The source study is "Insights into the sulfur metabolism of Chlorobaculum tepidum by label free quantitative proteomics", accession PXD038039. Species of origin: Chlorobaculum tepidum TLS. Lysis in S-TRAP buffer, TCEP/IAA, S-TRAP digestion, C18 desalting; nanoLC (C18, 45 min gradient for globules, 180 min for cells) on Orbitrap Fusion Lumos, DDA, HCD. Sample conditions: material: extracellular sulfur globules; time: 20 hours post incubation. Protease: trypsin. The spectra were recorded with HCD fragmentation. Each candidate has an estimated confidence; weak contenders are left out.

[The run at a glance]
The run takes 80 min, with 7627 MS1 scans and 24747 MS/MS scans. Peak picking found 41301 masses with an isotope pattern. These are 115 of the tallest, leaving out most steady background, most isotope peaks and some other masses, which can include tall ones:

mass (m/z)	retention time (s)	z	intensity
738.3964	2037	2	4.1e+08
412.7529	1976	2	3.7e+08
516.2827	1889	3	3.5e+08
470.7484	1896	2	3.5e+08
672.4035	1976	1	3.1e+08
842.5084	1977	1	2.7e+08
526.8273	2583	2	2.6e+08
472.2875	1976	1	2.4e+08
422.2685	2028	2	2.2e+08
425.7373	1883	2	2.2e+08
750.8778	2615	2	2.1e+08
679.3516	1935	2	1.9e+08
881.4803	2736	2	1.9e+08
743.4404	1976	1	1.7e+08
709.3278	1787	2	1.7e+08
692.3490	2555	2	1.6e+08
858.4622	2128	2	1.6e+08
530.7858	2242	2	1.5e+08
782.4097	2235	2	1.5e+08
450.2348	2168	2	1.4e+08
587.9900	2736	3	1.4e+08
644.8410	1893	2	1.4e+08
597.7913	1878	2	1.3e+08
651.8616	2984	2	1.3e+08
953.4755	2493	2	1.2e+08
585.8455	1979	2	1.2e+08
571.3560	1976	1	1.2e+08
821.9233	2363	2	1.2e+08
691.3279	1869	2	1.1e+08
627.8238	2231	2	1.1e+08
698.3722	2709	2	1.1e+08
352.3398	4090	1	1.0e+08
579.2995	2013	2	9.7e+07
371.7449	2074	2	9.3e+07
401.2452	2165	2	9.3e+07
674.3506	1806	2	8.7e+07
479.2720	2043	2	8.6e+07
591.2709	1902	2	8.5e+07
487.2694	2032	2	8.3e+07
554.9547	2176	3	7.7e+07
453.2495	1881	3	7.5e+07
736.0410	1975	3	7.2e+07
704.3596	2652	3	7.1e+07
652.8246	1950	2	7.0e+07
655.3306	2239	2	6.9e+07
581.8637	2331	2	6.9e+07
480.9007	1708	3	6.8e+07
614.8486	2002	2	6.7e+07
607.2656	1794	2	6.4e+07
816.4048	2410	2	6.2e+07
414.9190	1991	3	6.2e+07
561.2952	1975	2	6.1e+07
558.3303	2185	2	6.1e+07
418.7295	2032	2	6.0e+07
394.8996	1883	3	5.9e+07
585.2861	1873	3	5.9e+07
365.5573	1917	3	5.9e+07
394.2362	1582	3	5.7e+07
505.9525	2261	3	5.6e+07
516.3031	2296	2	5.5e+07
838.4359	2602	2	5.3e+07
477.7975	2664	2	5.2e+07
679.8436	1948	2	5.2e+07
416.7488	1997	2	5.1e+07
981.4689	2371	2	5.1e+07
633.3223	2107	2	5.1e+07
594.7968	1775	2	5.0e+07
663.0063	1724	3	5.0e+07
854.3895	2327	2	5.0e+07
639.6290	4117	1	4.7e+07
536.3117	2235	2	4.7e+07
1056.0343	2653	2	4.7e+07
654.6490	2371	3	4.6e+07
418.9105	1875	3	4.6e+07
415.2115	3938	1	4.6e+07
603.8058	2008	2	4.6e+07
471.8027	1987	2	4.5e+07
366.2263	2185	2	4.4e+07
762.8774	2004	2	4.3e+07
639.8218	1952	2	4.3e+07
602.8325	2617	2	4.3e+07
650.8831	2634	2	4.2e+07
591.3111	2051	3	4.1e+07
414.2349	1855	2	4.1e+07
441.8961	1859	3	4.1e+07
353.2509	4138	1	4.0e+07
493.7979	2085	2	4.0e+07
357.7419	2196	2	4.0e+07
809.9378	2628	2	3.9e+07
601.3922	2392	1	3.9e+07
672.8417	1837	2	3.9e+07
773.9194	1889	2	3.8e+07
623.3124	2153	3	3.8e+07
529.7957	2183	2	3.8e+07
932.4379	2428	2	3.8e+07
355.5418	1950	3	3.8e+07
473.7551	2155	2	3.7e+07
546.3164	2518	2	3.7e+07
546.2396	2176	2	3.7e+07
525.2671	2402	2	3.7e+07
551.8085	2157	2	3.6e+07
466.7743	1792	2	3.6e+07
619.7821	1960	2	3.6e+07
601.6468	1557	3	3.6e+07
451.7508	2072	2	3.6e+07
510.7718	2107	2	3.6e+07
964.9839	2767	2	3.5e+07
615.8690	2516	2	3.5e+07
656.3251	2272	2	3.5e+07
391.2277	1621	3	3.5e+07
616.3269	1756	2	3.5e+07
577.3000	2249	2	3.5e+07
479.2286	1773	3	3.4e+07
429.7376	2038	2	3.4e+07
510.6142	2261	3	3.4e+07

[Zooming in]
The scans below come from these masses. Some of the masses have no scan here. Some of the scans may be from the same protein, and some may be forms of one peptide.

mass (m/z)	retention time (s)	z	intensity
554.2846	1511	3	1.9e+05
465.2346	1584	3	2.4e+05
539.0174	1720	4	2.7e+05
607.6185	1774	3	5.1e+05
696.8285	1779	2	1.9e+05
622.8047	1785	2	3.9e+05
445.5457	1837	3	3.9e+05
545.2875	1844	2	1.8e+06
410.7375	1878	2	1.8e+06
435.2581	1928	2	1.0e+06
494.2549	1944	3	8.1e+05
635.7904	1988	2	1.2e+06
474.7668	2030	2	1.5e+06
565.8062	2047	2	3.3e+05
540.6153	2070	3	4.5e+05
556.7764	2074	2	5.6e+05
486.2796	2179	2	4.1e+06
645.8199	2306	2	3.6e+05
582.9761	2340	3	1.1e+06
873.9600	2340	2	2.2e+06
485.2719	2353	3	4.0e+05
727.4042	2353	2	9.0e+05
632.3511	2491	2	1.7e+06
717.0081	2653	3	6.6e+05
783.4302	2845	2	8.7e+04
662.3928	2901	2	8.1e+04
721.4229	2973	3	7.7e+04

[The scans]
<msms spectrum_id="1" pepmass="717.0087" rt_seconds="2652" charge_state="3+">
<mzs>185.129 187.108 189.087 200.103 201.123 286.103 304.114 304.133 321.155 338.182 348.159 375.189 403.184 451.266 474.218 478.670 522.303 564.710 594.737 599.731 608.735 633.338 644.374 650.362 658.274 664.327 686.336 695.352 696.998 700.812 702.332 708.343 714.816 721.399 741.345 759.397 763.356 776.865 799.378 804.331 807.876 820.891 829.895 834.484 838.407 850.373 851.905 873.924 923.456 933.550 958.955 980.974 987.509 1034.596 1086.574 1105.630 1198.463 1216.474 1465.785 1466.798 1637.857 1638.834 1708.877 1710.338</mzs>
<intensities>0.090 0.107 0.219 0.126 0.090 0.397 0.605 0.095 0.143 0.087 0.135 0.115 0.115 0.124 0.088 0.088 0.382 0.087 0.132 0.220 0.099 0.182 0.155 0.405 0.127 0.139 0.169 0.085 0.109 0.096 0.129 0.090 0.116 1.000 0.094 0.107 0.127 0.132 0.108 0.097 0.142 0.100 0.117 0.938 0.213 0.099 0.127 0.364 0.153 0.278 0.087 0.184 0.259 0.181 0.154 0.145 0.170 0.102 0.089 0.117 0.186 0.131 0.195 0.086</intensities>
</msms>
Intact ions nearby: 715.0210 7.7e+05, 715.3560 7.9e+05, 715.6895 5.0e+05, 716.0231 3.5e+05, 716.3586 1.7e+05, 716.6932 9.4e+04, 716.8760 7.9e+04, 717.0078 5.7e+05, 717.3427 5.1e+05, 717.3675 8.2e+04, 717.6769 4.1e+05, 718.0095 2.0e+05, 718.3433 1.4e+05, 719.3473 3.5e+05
Proposed sequence: unidentified

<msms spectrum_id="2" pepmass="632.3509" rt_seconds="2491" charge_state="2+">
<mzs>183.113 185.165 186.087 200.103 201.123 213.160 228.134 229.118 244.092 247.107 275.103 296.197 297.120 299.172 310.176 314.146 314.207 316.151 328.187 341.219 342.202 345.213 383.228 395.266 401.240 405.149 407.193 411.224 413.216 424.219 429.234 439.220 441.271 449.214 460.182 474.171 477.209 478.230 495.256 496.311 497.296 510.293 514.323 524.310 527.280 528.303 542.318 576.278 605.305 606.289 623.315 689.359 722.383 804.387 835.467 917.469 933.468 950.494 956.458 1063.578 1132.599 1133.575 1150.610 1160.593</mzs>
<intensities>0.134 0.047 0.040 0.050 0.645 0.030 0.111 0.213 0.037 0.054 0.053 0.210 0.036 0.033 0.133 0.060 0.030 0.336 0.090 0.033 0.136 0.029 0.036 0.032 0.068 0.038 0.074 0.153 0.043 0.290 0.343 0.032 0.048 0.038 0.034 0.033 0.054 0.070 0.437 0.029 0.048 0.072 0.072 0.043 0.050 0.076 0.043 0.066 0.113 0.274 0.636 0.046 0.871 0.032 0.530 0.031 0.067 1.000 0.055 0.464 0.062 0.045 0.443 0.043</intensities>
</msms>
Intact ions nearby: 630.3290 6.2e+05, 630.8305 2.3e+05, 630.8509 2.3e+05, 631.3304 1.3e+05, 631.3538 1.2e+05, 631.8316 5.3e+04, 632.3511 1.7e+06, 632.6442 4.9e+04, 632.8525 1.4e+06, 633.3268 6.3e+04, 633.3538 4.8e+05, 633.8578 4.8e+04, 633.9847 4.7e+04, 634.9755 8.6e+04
Proposed sequence: LSLDLVQANYK, 99%
From: ABC-type export system, outer membrane channel protein (CT0554, Q8KEX8)
Ions assigned:
183.113 → b2-H2O
185.165 → int(LV-CO)
186.087 → int(AN)
200.103 → int(QA)
201.123 → b2
213.160 → int(LV)
228.134 → int(VQ)
229.118 → int(LD)
296.197 → b3-H2O
299.172 → int(VQA)
310.176 → y2
314.146 → int(QAN)
314.207 → b3
316.151 → int(SLD)
328.187 → int(DLV)
341.219 → int(LVQ)
342.202 → int(LDL)
401.240 → a4
407.193 → y3-NH3
411.224 → b4-H2O
413.216 → int(VQAN)
424.219 → y3
429.234 → b4
441.271 → int(LDLV)
477.209 → int(QANY)
478.230 → y4-NH3
495.256 → y4
514.323 → a5
524.310 → b5-H2O
542.318 → b5
606.289 → y5-NH3
623.315 → y5
722.383 → y6
835.467 → y7
933.468 → y8-NH3
950.494 → y8
1063.578 → y9
1132.599 → y10-H2O
1133.575 → y10-NH3
1150.610 → y10

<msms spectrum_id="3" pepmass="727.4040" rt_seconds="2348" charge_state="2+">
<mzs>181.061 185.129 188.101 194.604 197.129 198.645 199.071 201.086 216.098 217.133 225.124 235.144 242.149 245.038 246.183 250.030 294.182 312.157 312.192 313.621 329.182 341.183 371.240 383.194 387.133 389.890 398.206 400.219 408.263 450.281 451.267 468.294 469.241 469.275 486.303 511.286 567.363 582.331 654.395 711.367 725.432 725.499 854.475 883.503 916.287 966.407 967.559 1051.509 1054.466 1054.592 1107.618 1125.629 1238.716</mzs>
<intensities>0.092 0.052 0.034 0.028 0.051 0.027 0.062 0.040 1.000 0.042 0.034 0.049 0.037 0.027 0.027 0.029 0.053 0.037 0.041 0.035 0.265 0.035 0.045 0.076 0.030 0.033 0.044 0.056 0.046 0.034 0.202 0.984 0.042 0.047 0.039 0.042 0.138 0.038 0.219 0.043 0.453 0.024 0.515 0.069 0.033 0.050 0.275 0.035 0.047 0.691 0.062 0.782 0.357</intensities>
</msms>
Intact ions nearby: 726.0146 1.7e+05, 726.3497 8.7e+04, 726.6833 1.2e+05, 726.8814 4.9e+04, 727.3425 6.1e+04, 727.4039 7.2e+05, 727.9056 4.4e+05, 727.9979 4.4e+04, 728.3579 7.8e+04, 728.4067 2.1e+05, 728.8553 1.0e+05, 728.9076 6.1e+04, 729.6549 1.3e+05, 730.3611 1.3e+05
Proposed sequence: SQIASLEASVPPVR, 99%
From: ABC-type export system, outer membrane channel protein (CT0554, Q8KEX8)
Ions assigned:
185.129 → int(IA)
188.101 → a2
197.129 → int(VP)
199.071 → b2-NH3
201.086 → int(EA)
216.098 → b2
242.149 → int(QI)
294.182 → int(VPP)
312.157 → b3-NH3
329.182 → b3
371.240 → y3
383.194 → b4-NH3
400.219 → b4
450.281 → y4-H2O
451.267 → y4-NH3
468.294 → y4
469.241 → b5-H2O
567.363 → y5
582.331 → b6-H2O
654.395 → y6
711.367 → b7-H2O
725.432 → y7
854.475 → y8
967.559 → y9
1054.592 → y10
1107.618 → y11-H2O
1125.629 → y11
1238.716 → y12

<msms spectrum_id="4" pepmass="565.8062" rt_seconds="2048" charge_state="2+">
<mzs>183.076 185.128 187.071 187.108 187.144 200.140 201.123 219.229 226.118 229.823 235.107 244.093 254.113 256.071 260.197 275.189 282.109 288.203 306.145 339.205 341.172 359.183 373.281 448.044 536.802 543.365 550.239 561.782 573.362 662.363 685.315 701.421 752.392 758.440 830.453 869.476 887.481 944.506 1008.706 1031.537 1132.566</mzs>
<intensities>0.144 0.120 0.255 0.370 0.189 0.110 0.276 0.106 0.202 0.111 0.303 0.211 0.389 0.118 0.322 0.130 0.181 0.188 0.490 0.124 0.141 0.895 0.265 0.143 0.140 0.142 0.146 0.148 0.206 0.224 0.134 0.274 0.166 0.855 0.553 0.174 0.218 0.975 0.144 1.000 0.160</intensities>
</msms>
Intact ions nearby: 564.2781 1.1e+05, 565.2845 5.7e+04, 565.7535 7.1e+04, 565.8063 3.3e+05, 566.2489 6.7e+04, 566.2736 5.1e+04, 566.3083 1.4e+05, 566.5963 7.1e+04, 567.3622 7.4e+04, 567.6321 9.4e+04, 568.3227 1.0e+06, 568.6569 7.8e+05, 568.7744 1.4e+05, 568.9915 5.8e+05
Proposed sequence: VSGEGGAAELLK, 99%
From: Sigma-54-dependent transcriptional regulator (CT0108, Q8KG60)
Ions assigned:
187.071 → int(GE)
187.108 → b2
226.118 → b3-H2O
244.093 → int(GEG)
260.197 → y2
373.281 → y3
573.362 → y5
701.421 → y7
758.440 → y8
869.476 → y9-H2O
887.481 → y9
944.506 → y10
1031.537 → y11

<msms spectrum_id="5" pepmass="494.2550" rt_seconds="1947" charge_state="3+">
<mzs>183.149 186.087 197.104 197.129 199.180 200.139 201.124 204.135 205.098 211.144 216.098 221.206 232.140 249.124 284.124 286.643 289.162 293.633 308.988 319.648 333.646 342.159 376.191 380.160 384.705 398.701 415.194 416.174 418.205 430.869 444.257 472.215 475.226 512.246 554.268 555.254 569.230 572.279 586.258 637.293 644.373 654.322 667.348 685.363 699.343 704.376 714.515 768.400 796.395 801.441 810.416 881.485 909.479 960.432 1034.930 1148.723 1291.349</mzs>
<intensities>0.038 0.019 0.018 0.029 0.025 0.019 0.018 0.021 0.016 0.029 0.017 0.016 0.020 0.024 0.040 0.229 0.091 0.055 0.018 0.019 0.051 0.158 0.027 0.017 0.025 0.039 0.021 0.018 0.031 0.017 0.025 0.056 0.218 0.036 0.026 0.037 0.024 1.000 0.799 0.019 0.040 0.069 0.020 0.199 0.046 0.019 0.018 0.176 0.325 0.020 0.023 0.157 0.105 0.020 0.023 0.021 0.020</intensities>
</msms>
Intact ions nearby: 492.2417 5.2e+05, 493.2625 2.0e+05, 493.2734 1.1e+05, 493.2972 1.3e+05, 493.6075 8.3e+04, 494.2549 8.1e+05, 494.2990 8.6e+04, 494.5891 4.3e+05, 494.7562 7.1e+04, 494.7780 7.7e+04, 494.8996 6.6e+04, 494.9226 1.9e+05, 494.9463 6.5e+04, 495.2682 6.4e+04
Proposed sequence: GREENPLLPGEGGR, 99%
From: site-specific DNA-methyltransferase (adenine-specific) (CT1729, Q8KBQ5)
Ions assigned:
183.149 → int(PL-CO)
197.104 → b2-NH3
211.144 → int(PL)
232.140 → y2
284.124 → int(PGE)
286.643 → y6²⁺
289.162 → y3
293.633 → b5²⁺
333.646 → b6-NH3²⁺
342.159 → b6²⁺
398.701 → b7²⁺
415.194 → int(REE)
418.205 → y4
472.215 → b4
475.226 → y5
554.268 → y6-H2O
555.254 → y6-NH3
569.230 → b5-NH3
572.279 → y6
586.258 → b5
667.348 → y7-H2O
685.363 → y7
768.400 → a7
796.395 → b7
881.485 → a8
909.479 → b8

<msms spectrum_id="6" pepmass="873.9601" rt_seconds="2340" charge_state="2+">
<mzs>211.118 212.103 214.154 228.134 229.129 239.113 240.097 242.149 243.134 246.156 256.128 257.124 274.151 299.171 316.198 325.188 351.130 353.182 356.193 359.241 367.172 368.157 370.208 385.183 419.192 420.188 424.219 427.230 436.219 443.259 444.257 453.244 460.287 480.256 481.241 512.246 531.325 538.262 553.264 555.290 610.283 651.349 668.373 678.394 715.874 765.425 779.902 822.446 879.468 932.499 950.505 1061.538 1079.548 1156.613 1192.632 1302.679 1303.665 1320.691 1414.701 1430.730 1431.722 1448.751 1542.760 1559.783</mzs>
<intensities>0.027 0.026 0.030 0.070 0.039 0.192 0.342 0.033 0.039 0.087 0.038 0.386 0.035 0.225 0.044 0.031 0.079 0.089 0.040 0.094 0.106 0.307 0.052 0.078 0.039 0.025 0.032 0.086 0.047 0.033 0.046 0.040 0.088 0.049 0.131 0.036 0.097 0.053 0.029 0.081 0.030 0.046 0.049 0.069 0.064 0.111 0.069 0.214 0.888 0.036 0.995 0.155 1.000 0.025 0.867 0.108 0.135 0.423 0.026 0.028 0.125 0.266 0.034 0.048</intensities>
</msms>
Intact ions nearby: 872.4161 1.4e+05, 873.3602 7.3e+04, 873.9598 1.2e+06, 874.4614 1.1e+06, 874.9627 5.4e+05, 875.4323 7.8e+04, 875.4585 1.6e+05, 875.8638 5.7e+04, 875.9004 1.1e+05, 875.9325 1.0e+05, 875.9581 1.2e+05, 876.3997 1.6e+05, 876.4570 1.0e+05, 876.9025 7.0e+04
Proposed sequence: AVQQQLEAGGSFATLAR, 99%
From: Peptidyl-prolyl cis-trans isomerase SurA (surA, Q8KAA2)
Ions assigned:
214.154 → int(QL-CO)
228.134 → int(VQ)
229.129 → y2-NH3
242.149 → int(QL)
243.134 → int(LE)
246.156 → y2
257.124 → int(QQ)
299.171 → b3
356.193 → int(VQQ)
359.241 → y3
370.208 → int(QQL)
385.183 → int(QQQ)
427.230 → b4
443.259 → y4-NH3
460.287 → y4
531.325 → y5
538.262 → b5-NH3
555.290 → b5
651.349 → b6-NH3
668.373 → b6
678.394 → y6
715.874 → y14-H2O²⁺
765.425 → y7
779.902 → y15-H2O²⁺
822.446 → y8
879.468 → y9
932.499 → y10-H2O
950.505 → y10
1061.538 → y11-H2O
1079.548 → y11
1192.632 → y12
1302.679 → y13-H2O
1303.665 → y13-NH3
1320.691 → y13
1430.730 → y14-H2O
1431.722 → y14-NH3
1448.751 → y14
1559.783 → y15-NH3

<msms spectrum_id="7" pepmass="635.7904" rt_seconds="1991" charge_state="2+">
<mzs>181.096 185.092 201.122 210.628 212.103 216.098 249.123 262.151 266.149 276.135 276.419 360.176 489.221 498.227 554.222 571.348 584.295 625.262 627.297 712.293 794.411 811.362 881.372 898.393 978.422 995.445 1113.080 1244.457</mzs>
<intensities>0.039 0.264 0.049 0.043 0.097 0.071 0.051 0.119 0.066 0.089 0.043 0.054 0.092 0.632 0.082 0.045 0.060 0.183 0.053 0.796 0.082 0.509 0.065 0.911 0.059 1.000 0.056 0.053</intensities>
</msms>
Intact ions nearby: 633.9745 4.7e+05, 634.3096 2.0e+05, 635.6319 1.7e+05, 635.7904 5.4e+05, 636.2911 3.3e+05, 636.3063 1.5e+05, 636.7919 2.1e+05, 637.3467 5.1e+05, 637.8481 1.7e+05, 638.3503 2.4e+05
Proposed sequence: AGFPSVSAM(diox)ESR, 85%
From: Peptidyl-prolyl cis-trans isomerase SurA (surA, Q8KAA2)
Ions assigned:
185.092 → int(PS)
262.151 → y2
276.135 → b3
489.221 → y9-H2O²⁺
498.227 → y9²⁺
554.222 → y4
625.262 → y5
712.293 → y6
811.362 → y7
881.372 → y8-NH3
898.393 → y8
978.422 → y9-NH3
995.445 → y9

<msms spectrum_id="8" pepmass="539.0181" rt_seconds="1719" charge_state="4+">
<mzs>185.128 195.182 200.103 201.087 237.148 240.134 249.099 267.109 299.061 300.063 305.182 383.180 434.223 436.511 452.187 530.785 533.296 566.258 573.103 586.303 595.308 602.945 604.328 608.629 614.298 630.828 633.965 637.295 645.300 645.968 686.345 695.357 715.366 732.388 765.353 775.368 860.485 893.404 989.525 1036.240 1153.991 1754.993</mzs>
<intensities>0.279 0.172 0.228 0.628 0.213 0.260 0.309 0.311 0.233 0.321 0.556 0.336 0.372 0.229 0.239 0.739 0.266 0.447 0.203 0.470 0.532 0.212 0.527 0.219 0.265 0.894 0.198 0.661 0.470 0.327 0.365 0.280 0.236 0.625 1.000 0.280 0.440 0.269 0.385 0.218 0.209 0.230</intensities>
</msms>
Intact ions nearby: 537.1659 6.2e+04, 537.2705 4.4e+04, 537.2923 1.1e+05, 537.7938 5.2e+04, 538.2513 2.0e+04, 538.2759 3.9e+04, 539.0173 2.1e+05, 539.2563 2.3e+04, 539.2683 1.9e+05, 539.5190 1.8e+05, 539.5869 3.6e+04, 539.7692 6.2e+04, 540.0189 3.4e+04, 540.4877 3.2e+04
Proposed sequence: ALEHDAQQAEAEKQAVESAK, 99%
From: ABC-type export system, outer membrane channel protein (CT0554, Q8KEX8)
Ions assigned:
185.128 → b2
200.103 → int(AQ)
201.087 → int(AE)
249.099 → int(EH-H2O)
267.109 → int(EH)
305.182 → y3
383.180 → b7²⁺
434.223 → y4
452.187 → int(HDAQ)
530.785 → y10²⁺
533.296 → y5
566.258 → b5
586.303 → y11-H2O²⁺
595.308 → y11²⁺
604.328 → y6
630.828 → y12²⁺
637.295 → b6
645.968 → b18³⁺
686.345 → y13-NH3²⁺
715.366 → y7-NH3
732.388 → y7
765.353 → b7
775.368 → b14²⁺
860.485 → y8
893.404 → b8
989.525 → y9

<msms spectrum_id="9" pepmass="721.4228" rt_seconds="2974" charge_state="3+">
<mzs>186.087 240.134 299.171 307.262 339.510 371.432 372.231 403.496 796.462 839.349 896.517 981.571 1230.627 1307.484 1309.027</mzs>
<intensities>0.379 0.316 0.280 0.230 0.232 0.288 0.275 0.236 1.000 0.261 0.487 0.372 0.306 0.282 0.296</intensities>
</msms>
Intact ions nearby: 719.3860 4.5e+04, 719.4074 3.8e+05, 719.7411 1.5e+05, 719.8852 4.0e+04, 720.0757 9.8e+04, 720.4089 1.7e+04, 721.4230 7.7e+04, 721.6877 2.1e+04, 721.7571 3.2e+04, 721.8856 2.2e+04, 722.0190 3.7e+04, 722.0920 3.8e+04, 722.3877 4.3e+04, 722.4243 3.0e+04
Proposed sequence: LSGISLPERVPLSLPSELVR, 60%
From: ABC-type export system, outer membrane channel protein (CT0554, Q8KEX8), if the peptide is right
Ions assigned:
240.134 → b3-H2O
796.462 → y14²⁺
896.517 → y16²⁺
981.571 → y18²⁺

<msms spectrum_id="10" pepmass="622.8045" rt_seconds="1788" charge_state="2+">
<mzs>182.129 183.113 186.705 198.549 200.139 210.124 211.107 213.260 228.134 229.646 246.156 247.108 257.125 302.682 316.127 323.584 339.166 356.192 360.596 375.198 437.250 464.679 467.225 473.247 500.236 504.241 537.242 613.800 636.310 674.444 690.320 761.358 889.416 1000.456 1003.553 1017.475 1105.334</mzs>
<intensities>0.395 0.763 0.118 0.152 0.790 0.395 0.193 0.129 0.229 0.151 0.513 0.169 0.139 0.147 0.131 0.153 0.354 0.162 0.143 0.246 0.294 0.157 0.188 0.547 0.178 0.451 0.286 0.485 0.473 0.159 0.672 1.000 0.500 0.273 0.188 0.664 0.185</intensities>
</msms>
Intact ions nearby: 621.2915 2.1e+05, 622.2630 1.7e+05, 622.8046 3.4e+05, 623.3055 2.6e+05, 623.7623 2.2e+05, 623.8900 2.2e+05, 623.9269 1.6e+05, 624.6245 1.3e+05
Proposed sequence: QVQQAWEEAR, 99%
From: site-specific DNA-methyltransferase (adenine-specific) (CT1729, Q8KBQ5)
Ions assigned:
200.139 → a2
210.124 → b2-H2O
211.107 → b2-NH3
228.134 → b2
246.156 → y2
257.125 → int(QQ)
316.127 → int(WE)
339.166 → b3-NH3
356.192 → b3
375.198 → y3
467.225 → b4-NH3
500.236 → y8-H2O²⁺
504.241 → y4
613.800 → precursor-H2O²⁺
690.320 → y5
761.358 → y6
889.416 → y7
1000.456 → y8-NH3
1017.475 → y8

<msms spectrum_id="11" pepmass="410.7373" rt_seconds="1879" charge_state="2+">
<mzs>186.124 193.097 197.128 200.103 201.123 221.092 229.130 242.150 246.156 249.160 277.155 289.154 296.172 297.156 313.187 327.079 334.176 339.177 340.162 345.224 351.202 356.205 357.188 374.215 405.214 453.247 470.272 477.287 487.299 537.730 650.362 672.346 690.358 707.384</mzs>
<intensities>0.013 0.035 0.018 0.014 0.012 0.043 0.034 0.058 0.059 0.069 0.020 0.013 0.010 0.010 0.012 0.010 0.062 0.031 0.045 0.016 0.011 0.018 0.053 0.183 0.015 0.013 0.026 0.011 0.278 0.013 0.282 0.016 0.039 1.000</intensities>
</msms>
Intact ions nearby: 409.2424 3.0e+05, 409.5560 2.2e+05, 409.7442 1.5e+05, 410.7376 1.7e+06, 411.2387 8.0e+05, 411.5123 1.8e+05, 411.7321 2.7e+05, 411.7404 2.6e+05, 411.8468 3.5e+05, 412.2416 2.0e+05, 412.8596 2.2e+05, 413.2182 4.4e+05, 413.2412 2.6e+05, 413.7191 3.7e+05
Proposed sequence: IGYLQAR, 99%
From: ABC-type export system, outer membrane channel protein (CT0554, Q8KEX8)
Ions assigned:
193.097 → int(GY-CO)
200.103 → int(QA)
221.092 → int(GY)
229.130 → y2-NH3
242.150 → int(LQ)
246.156 → y2
249.160 → int(YL-CO)
277.155 → int(YL)
313.187 → int(LQA)
334.176 → b3
356.205 → y3-H2O
357.188 → y3-NH3
374.215 → y3
405.214 → int(YLQ)
470.272 → y4-NH3
487.299 → y4
650.362 → y5
690.358 → y6-NH3
707.384 → y6

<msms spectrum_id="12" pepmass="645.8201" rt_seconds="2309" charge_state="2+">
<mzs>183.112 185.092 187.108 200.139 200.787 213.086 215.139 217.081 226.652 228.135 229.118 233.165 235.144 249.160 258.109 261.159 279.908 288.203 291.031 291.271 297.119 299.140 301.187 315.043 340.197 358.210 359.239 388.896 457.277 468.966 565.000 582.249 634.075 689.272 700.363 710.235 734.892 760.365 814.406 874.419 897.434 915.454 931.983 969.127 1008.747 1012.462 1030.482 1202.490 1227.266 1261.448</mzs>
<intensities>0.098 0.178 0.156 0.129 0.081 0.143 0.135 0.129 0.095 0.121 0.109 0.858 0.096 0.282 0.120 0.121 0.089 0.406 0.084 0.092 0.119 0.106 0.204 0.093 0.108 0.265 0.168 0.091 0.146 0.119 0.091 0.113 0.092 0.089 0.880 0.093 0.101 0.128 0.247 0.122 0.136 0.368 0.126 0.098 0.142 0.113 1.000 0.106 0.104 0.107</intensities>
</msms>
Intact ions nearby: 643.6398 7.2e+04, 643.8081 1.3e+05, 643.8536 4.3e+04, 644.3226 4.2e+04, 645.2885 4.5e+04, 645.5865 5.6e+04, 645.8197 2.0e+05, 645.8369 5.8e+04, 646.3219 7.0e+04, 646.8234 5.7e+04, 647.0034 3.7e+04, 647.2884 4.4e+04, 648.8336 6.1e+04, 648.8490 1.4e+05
Proposed sequence: FIDTNPEDALR, 99%
From: Nucleoside triphosphate pyrophosphohydrolase (mazG, Q8KAR9)
Ions assigned:
217.081 → int(DT)
229.118 → int(ID)
233.165 → a2
261.159 → b2
288.203 → y2
359.239 → y3
700.363 → y6
814.406 → y7
915.454 → y8
1012.462 → y9-H2O
1030.482 → y9
Probably co-isolated: GGLYIPDTGKEKPM(ox)YGEVVAVGPGK (4+), giving b3 228.135, y3 301.187, y4 358.210, y5 457.277

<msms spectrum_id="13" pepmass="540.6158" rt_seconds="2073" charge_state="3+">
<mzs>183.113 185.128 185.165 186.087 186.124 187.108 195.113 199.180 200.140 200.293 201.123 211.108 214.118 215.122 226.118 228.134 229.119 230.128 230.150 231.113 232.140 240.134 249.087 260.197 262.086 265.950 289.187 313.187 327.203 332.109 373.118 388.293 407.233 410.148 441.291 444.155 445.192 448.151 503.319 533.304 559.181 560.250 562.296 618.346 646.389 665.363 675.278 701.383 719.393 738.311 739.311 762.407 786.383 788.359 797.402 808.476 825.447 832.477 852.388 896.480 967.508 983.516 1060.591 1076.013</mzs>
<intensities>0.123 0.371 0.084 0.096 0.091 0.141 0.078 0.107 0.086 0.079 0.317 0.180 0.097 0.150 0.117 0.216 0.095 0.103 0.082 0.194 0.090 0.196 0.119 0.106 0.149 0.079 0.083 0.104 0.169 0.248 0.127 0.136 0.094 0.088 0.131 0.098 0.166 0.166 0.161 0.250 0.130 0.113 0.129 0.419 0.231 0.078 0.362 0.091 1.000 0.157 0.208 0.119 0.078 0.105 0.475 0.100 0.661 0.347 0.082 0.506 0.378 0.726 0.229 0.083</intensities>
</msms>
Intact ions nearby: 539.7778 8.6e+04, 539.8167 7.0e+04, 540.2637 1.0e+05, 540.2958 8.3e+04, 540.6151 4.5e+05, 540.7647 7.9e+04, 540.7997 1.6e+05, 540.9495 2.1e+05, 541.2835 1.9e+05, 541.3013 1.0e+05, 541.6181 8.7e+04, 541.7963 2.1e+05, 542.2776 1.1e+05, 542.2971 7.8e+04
Proposed sequence: VQM(ox)NADLLTDDLKK, 99%
From: site-specific DNA-methyltransferase (adenine-specific) (CT1729, Q8KBQ5)
Ions assigned:
200.140 → a2
211.108 → b2-NH3
228.134 → b2
332.109 → int(TDD)
388.293 → y3
445.192 → int(LTDD)
448.151 → int(M(ox)NAD)
503.319 → y4
560.250 → b5
618.346 → y5
675.278 → b6
701.383 → y6-H2O
719.393 → y6
788.359 → b7
832.477 → y7
1060.591 → y9

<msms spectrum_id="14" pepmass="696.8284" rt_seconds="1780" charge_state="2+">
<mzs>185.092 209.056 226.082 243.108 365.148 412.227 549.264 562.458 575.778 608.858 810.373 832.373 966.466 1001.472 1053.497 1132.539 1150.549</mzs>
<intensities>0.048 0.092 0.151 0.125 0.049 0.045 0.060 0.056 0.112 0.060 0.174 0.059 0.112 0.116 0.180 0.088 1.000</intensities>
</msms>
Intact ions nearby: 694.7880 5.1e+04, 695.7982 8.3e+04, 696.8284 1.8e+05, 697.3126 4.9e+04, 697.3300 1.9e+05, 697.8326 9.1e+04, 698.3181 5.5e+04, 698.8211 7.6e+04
Proposed sequence: NQPSGVNFTSGER, 90%
From: Organic solvent tolerance-like N-terminal domain-containing protein (CT2096, Q8KAR0)
Ions assigned:
185.092 → int(PS)
226.082 → b2-NH3
243.108 → b2
549.264 → y5
575.778 → y11²⁺
810.373 → y7
966.466 → y9
1053.497 → y10
1132.539 → y11-H2O
1150.549 → y11

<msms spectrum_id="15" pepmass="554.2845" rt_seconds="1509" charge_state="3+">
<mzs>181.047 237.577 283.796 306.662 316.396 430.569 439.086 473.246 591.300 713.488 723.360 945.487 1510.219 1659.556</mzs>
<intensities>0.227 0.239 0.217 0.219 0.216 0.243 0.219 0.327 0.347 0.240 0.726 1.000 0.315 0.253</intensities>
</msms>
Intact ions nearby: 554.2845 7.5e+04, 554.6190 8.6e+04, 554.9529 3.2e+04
Proposed sequence: SKGDISQPEKIESDK, 60%
From: Peptidyl-prolyl cis-trans isomerase SurA (surA, Q8KAA2), if the peptide is right
Ions assigned:
473.246 → y8²⁺
591.300 → y5
723.360 → y13²⁺
945.487 → y8

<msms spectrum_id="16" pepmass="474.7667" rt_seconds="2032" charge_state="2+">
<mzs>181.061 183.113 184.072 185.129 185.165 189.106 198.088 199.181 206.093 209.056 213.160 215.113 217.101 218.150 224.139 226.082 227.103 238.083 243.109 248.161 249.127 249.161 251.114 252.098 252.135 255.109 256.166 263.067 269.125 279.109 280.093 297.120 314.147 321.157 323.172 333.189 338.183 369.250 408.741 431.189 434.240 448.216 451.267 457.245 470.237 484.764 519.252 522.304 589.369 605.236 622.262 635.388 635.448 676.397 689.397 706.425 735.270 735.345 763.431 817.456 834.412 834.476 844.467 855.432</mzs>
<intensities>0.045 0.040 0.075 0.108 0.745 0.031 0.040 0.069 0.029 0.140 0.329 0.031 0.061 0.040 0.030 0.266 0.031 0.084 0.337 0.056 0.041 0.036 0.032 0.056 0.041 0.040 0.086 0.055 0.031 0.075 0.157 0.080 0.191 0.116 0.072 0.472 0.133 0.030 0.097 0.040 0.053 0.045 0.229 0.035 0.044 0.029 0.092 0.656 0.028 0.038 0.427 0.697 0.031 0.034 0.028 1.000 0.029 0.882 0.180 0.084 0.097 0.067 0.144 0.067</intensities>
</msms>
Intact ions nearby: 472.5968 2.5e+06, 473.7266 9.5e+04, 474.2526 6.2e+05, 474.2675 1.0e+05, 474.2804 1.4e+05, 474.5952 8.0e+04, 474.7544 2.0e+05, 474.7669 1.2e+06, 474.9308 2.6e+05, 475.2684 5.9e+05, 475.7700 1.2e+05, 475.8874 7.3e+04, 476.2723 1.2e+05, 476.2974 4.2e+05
Proposed sequence: NQALALYR, 99%
From: ABC-type export system, outer membrane channel protein (CT0554, Q8KEX8)
Ions assigned:
185.129 → int(AL)
215.113 → a2
226.082 → b2-NH3
243.109 → b2
256.166 → int(ALA)
297.120 → b3-NH3
314.147 → b3
321.157 → y2-NH3
338.183 → y2
369.250 → int(ALAL)
434.240 → y3-NH3
451.267 → y3
522.304 → y4
635.388 → y5
689.397 → y6-NH3
706.425 → y6
817.456 → y7-NH3

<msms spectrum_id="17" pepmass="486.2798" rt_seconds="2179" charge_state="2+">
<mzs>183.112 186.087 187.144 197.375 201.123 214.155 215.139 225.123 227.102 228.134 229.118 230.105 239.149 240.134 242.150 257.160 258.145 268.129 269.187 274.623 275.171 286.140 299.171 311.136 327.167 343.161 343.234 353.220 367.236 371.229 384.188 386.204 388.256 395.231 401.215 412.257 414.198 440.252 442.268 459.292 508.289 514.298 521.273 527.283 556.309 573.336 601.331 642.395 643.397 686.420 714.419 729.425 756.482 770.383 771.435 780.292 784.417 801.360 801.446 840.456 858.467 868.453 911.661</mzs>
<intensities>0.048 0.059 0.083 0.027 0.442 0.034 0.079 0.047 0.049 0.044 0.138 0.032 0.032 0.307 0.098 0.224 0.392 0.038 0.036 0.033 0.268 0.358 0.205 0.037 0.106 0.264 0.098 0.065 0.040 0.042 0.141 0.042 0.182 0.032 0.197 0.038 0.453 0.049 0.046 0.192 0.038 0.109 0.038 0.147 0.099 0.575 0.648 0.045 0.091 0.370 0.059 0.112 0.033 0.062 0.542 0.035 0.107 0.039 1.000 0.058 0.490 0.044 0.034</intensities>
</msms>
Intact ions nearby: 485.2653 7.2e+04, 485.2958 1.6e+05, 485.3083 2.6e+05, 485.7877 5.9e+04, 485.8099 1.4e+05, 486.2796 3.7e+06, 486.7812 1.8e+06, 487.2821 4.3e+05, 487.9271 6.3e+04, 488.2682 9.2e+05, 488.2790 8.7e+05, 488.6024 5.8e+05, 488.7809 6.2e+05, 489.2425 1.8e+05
Proposed sequence: LSGISLPER, 98%
From: ABC-type export system, outer membrane channel protein (CT0554, Q8KEX8)
Ions assigned:
183.112 → b2-H2O
201.123 → b2
240.134 → b3-H2O
258.145 → b3
343.234 → a4
353.220 → b4-H2O
371.229 → b4
384.188 → y3-NH3
401.215 → y3
440.252 → b5-H2O
514.298 → y4
601.331 → y5
714.419 → y6
771.435 → y7
840.456 → y8-H2O
858.467 → y8

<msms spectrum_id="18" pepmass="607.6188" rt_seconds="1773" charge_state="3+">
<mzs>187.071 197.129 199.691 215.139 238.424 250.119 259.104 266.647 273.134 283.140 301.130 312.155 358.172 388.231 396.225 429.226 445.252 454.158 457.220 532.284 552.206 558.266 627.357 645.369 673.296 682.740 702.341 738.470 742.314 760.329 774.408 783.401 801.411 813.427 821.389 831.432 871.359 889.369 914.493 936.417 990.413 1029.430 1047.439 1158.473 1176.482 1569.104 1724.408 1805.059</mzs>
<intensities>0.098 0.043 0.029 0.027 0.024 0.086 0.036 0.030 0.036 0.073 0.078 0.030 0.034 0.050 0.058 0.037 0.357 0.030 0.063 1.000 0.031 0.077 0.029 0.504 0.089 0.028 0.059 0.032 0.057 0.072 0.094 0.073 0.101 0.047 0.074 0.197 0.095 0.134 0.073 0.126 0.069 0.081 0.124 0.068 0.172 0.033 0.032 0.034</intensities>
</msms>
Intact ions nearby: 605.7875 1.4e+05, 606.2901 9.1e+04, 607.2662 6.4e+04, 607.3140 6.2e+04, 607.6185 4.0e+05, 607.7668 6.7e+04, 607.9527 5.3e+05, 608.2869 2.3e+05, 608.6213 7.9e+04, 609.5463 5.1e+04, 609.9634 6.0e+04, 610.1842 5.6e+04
Proposed sequence: GVYHTDSETGELSGNVR, 99%
From: Organic solvent tolerance-like N-terminal domain-containing protein (CT2096, Q8KAR0)
Ions assigned:
187.071 → int(GE)
259.104 → int(SGN)
266.647 → y5²⁺
273.134 → int(YH-CO)
301.130 → int(YH)
358.172 → int(SGNV)
388.231 → y3
429.226 → a4
445.252 → y4
457.220 → b4
532.284 → y5
558.266 → b5
627.357 → y6-H2O
645.369 → y6
673.296 → b6
742.314 → b7-H2O
760.329 → b7
774.408 → y7
813.427 → y8-H2O
831.432 → y8
871.359 → b8-H2O
889.369 → b8
990.413 → b9
1029.430 → b10-H2O
1047.439 → b10
1158.473 → b11-H2O
1176.482 → b11

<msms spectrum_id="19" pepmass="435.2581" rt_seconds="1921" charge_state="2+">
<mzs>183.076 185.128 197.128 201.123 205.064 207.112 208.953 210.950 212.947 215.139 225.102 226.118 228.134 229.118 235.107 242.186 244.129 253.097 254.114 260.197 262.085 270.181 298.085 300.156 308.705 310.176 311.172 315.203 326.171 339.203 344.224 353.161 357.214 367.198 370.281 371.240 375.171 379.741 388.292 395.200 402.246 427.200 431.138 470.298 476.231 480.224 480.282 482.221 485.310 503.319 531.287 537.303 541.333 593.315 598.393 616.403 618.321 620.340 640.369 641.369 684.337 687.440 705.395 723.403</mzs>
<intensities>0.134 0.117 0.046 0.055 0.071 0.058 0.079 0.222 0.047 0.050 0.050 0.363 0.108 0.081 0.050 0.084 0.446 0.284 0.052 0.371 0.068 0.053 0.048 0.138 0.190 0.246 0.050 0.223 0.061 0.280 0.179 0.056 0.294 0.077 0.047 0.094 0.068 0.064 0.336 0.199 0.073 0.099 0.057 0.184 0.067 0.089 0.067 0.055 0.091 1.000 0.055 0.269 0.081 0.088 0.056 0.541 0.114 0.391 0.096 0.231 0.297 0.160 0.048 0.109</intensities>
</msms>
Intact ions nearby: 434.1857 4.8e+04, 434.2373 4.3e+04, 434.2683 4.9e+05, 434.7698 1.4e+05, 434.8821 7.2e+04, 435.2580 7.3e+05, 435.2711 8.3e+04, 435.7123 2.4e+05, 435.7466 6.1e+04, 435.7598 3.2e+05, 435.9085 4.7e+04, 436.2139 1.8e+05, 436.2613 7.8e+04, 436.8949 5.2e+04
Proposed sequence: (pyro)-QAALDKIK, 99%
From: Peptidyl-prolyl cis-trans isomerase SurA (surA, Q8KAA2)
Ions assigned:
183.076 → b2
226.118 → a3
242.186 → y2-H2O
254.114 → b3
260.197 → y2
300.156 → int(ALD)
308.705 → y5²⁺
339.203 → a4
344.224 → y6²⁺
357.214 → int(LDK)
367.198 → b4
370.281 → y3-H2O
379.741 → y7²⁺
388.292 → y3
470.298 → int(LDKI)
482.221 → b5
485.310 → y4-H2O
503.319 → y4
598.393 → y5-H2O
616.403 → y5
687.440 → y6
705.395 → b7-H2O
723.403 → b7

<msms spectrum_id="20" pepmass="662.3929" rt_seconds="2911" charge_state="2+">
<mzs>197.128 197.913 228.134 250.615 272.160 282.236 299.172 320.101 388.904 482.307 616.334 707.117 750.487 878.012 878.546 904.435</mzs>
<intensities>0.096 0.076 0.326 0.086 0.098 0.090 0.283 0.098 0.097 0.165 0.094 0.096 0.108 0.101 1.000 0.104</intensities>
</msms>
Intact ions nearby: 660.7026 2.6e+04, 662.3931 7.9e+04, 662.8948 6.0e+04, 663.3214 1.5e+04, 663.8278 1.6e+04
Proposed sequence: LNAFPLSVPPLR, 90%
From: Sigma-54-dependent transcriptional regulator (CT0108, Q8KG60)
Ions assigned:
197.128 → int(VP)
228.134 → b2
299.172 → b3
482.307 → y4
878.546 → y8

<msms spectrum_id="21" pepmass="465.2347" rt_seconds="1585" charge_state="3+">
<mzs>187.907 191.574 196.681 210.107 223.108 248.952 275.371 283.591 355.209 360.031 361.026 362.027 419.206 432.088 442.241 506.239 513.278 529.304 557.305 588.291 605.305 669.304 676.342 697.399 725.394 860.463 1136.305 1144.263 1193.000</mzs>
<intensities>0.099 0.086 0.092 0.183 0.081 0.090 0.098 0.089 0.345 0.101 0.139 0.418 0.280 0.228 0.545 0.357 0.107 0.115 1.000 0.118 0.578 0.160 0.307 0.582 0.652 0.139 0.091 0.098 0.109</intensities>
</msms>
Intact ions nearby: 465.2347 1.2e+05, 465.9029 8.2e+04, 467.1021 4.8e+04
Proposed sequence: IRETGPAYSPM(ox)R, 90%
From: site-specific DNA-methyltransferase (adenine-specific) (CT1729, Q8KBQ5)
Ions assigned:
210.107 → y3²⁺
355.209 → y3-CH4SO
419.206 → y3
442.241 → y4-CH4SO
506.239 → y4
557.305 → b5
605.305 → y5-CH4SO
669.304 → y5
676.342 → y6-CH4SO
697.399 → a7
725.394 → b7

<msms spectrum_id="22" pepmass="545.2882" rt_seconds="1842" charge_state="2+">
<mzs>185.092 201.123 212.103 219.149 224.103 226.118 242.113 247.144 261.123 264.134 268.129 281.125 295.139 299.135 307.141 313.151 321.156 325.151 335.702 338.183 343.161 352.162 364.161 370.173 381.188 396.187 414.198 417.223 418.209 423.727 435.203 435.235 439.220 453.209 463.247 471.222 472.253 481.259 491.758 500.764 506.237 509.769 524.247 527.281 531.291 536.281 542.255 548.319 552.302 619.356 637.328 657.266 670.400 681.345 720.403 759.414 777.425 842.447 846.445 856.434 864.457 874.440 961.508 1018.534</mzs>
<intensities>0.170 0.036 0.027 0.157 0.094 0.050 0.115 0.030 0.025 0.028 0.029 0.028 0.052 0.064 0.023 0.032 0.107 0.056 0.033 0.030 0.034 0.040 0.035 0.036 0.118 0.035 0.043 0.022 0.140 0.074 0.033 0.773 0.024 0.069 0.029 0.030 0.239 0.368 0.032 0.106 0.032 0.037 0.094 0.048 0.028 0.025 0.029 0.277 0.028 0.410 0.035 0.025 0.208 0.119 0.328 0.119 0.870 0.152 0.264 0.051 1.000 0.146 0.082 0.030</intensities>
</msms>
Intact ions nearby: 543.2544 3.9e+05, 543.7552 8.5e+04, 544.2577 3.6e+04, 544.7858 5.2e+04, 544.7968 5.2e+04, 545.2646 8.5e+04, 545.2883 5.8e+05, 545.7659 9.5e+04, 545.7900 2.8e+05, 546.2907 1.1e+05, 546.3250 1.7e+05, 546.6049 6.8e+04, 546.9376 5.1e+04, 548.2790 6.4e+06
Proposed sequence: AGPSGTAIPYR, 99%
From: Organic solvent tolerance-like N-terminal domain-containing protein (CT2096, Q8KAR0)
Ions assigned:
185.092 → int(PS)
224.103 → int(GPS-H2O)
226.118 → b3
242.113 → int(GPS)
261.123 → int(PY)
295.139 → b4-H2O
299.135 → int(GPSG)
313.151 → b4
321.156 → y2-NH3
338.183 → y2
343.161 → int(PSGT)
352.162 → b5-H2O
370.173 → b5
414.198 → int(PSGTA)
417.223 → y3-H2O
418.209 → y3-NH3
423.727 → y8-H2O²⁺
435.235 → y3
453.209 → b6-H2O
471.222 → b6
472.253 → y9-H2O²⁺
481.259 → y9²⁺
500.764 → y10-H2O²⁺
509.769 → y10²⁺
524.247 → b7-H2O
527.281 → int(PSGTAI)
531.291 → y4-NH3
536.281 → precursor-H2O²⁺
542.255 → b7
548.319 → y4
619.356 → y5
637.328 → b8-H2O
720.403 → y6
759.414 → y7-H2O
777.425 → y7
846.445 → y8-H2O
864.457 → y8
961.508 → y9
1018.534 → y10

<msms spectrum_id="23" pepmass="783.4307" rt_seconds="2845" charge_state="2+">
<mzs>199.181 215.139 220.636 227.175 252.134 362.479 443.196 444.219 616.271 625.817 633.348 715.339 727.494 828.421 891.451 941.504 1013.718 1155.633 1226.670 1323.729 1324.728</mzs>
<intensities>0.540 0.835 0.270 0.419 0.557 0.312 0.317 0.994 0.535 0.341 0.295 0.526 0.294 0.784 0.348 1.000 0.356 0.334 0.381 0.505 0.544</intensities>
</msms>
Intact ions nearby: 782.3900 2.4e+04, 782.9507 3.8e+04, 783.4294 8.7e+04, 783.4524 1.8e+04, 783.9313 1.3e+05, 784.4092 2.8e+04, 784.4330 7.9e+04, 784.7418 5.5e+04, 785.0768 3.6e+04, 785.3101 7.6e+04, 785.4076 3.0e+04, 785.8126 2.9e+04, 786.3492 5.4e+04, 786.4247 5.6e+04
Proposed sequence: EIPATLLLVGDGPDR, 99%
From: Glycosyl transferase (CT0548, Q8KEY4)
Ions assigned:
199.181 → int(LL-CO)
215.139 → a2
227.175 → int(LL)
444.219 → y4
616.271 → y6
715.339 → y7
828.421 → y8
941.504 → y9
1155.633 → y11
1226.670 → y12
1323.729 → y13
1324.728 → y13 isotope

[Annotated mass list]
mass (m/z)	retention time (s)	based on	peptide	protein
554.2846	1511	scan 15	SKGDISQPEKIESDK (uncertain)	surA, if the peptide is right
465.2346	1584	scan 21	IRETGPAYSPM(ox)R	site-specific DNA-methyltransferase (adenine-specific) (Q8KBQ5)
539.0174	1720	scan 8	ALEHDAQQAEAEKQAVESAK	ABC-type export system, outer membrane channel protein (Q8KEX8)
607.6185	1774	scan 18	GVYHTDSETGELSGNVR	Organic solvent tolerance-like N-terminal domain-containing protein (Q8KAR0)
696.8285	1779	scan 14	NQPSGVNFTSGER	Organic solvent tolerance-like N-terminal domain-containing protein (Q8KAR0)
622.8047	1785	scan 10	QVQQAWEEAR	site-specific DNA-methyltransferase (adenine-specific) (Q8KBQ5)
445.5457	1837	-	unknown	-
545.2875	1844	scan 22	AGPSGTAIPYR	Organic solvent tolerance-like N-terminal domain-containing protein (Q8KAR0)
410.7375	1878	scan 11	IGYLQAR	ABC-type export system, outer membrane channel protein (Q8KEX8)
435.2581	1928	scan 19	(pyro)-QAALDKIK	surA
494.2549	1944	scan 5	GREENPLLPGEGGR	site-specific DNA-methyltransferase (adenine-specific) (Q8KBQ5)
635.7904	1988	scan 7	AGFPSVSAM(diox)ESR	surA
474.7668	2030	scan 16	NQALALYR	ABC-type export system, outer membrane channel protein (Q8KEX8)
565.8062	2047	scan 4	VSGEGGAAELLK	Sigma-54-dependent transcriptional regulator (Q8KG60)
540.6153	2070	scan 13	VQM(ox)NADLLTDDLKK	site-specific DNA-methyltransferase (adenine-specific) (Q8KBQ5)
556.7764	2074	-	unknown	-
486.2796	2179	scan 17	LSGISLPER	ABC-type export system, outer membrane channel protein (Q8KEX8)
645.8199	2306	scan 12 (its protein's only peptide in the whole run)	FIDTNPEDALR	mazG (rests on one peptide)
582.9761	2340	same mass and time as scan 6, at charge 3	AVQQQLEAGGSFATLAR	surA
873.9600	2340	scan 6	AVQQQLEAGGSFATLAR	surA
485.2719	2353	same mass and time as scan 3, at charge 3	SQIASLEASVPPVR	ABC-type export system, outer membrane channel protein (Q8KEX8)
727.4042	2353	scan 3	SQIASLEASVPPVR	ABC-type export system, outer membrane channel protein (Q8KEX8)
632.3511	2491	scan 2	LSLDLVQANYK	ABC-type export system, outer membrane channel protein (Q8KEX8)
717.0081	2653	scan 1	unknown	-
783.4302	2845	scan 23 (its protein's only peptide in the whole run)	EIPATLLLVGDGPDR	Glycosyl transferase (Q8KEY4) (rests on one peptide)
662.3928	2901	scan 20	LNAFPLSVPPLR	Sigma-54-dependent transcriptional regulator (Q8KG60)
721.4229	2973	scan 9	LSGISLPERVPLSLPSELVR (uncertain)	ABC-type export system, outer membrane channel protein (Q8KEX8), if the peptide is right

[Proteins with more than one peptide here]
- Scans 2, 3, 8, 11, 16 and 17: 6 peptides of ABC-type export system, outer membrane channel protein (CT0554, Q8KEX8). These scans cover residues 248-261, 289-297, 390-397, 413-443 and 464-470 of its 500 residues. Scan 9 may belong here too.
- Scans 4 and 20: 2 peptides of Sigma-54-dependent transcriptional regulator (CT0108, Q8KG60). These scans cover residues 565-576 and 690-701 of its 723 residues.
- Scans 5, 10, 13 and 21: 4 peptides of site-specific DNA-methyltransferase (adenine-specific) (CT1729, Q8KBQ5). These scans cover residues 575-588, 899-910, 926-935 and 974-987 of its 1122 residues.
- Scans 6, 7 and 19: 3 peptides of Peptidyl-prolyl cis-trans isomerase SurA (surA, Q8KAA2). These scans cover residues 108-119 and 194-218 of its 438 residues. Scan 15 may belong here too.
- Scans 14, 18 and 22: 3 peptides of Organic solvent tolerance-like N-terminal domain-containing protein (CT2096, Q8KAR0). These scans cover residues 50-60, 109-125 and 244-256 of its 307 residues.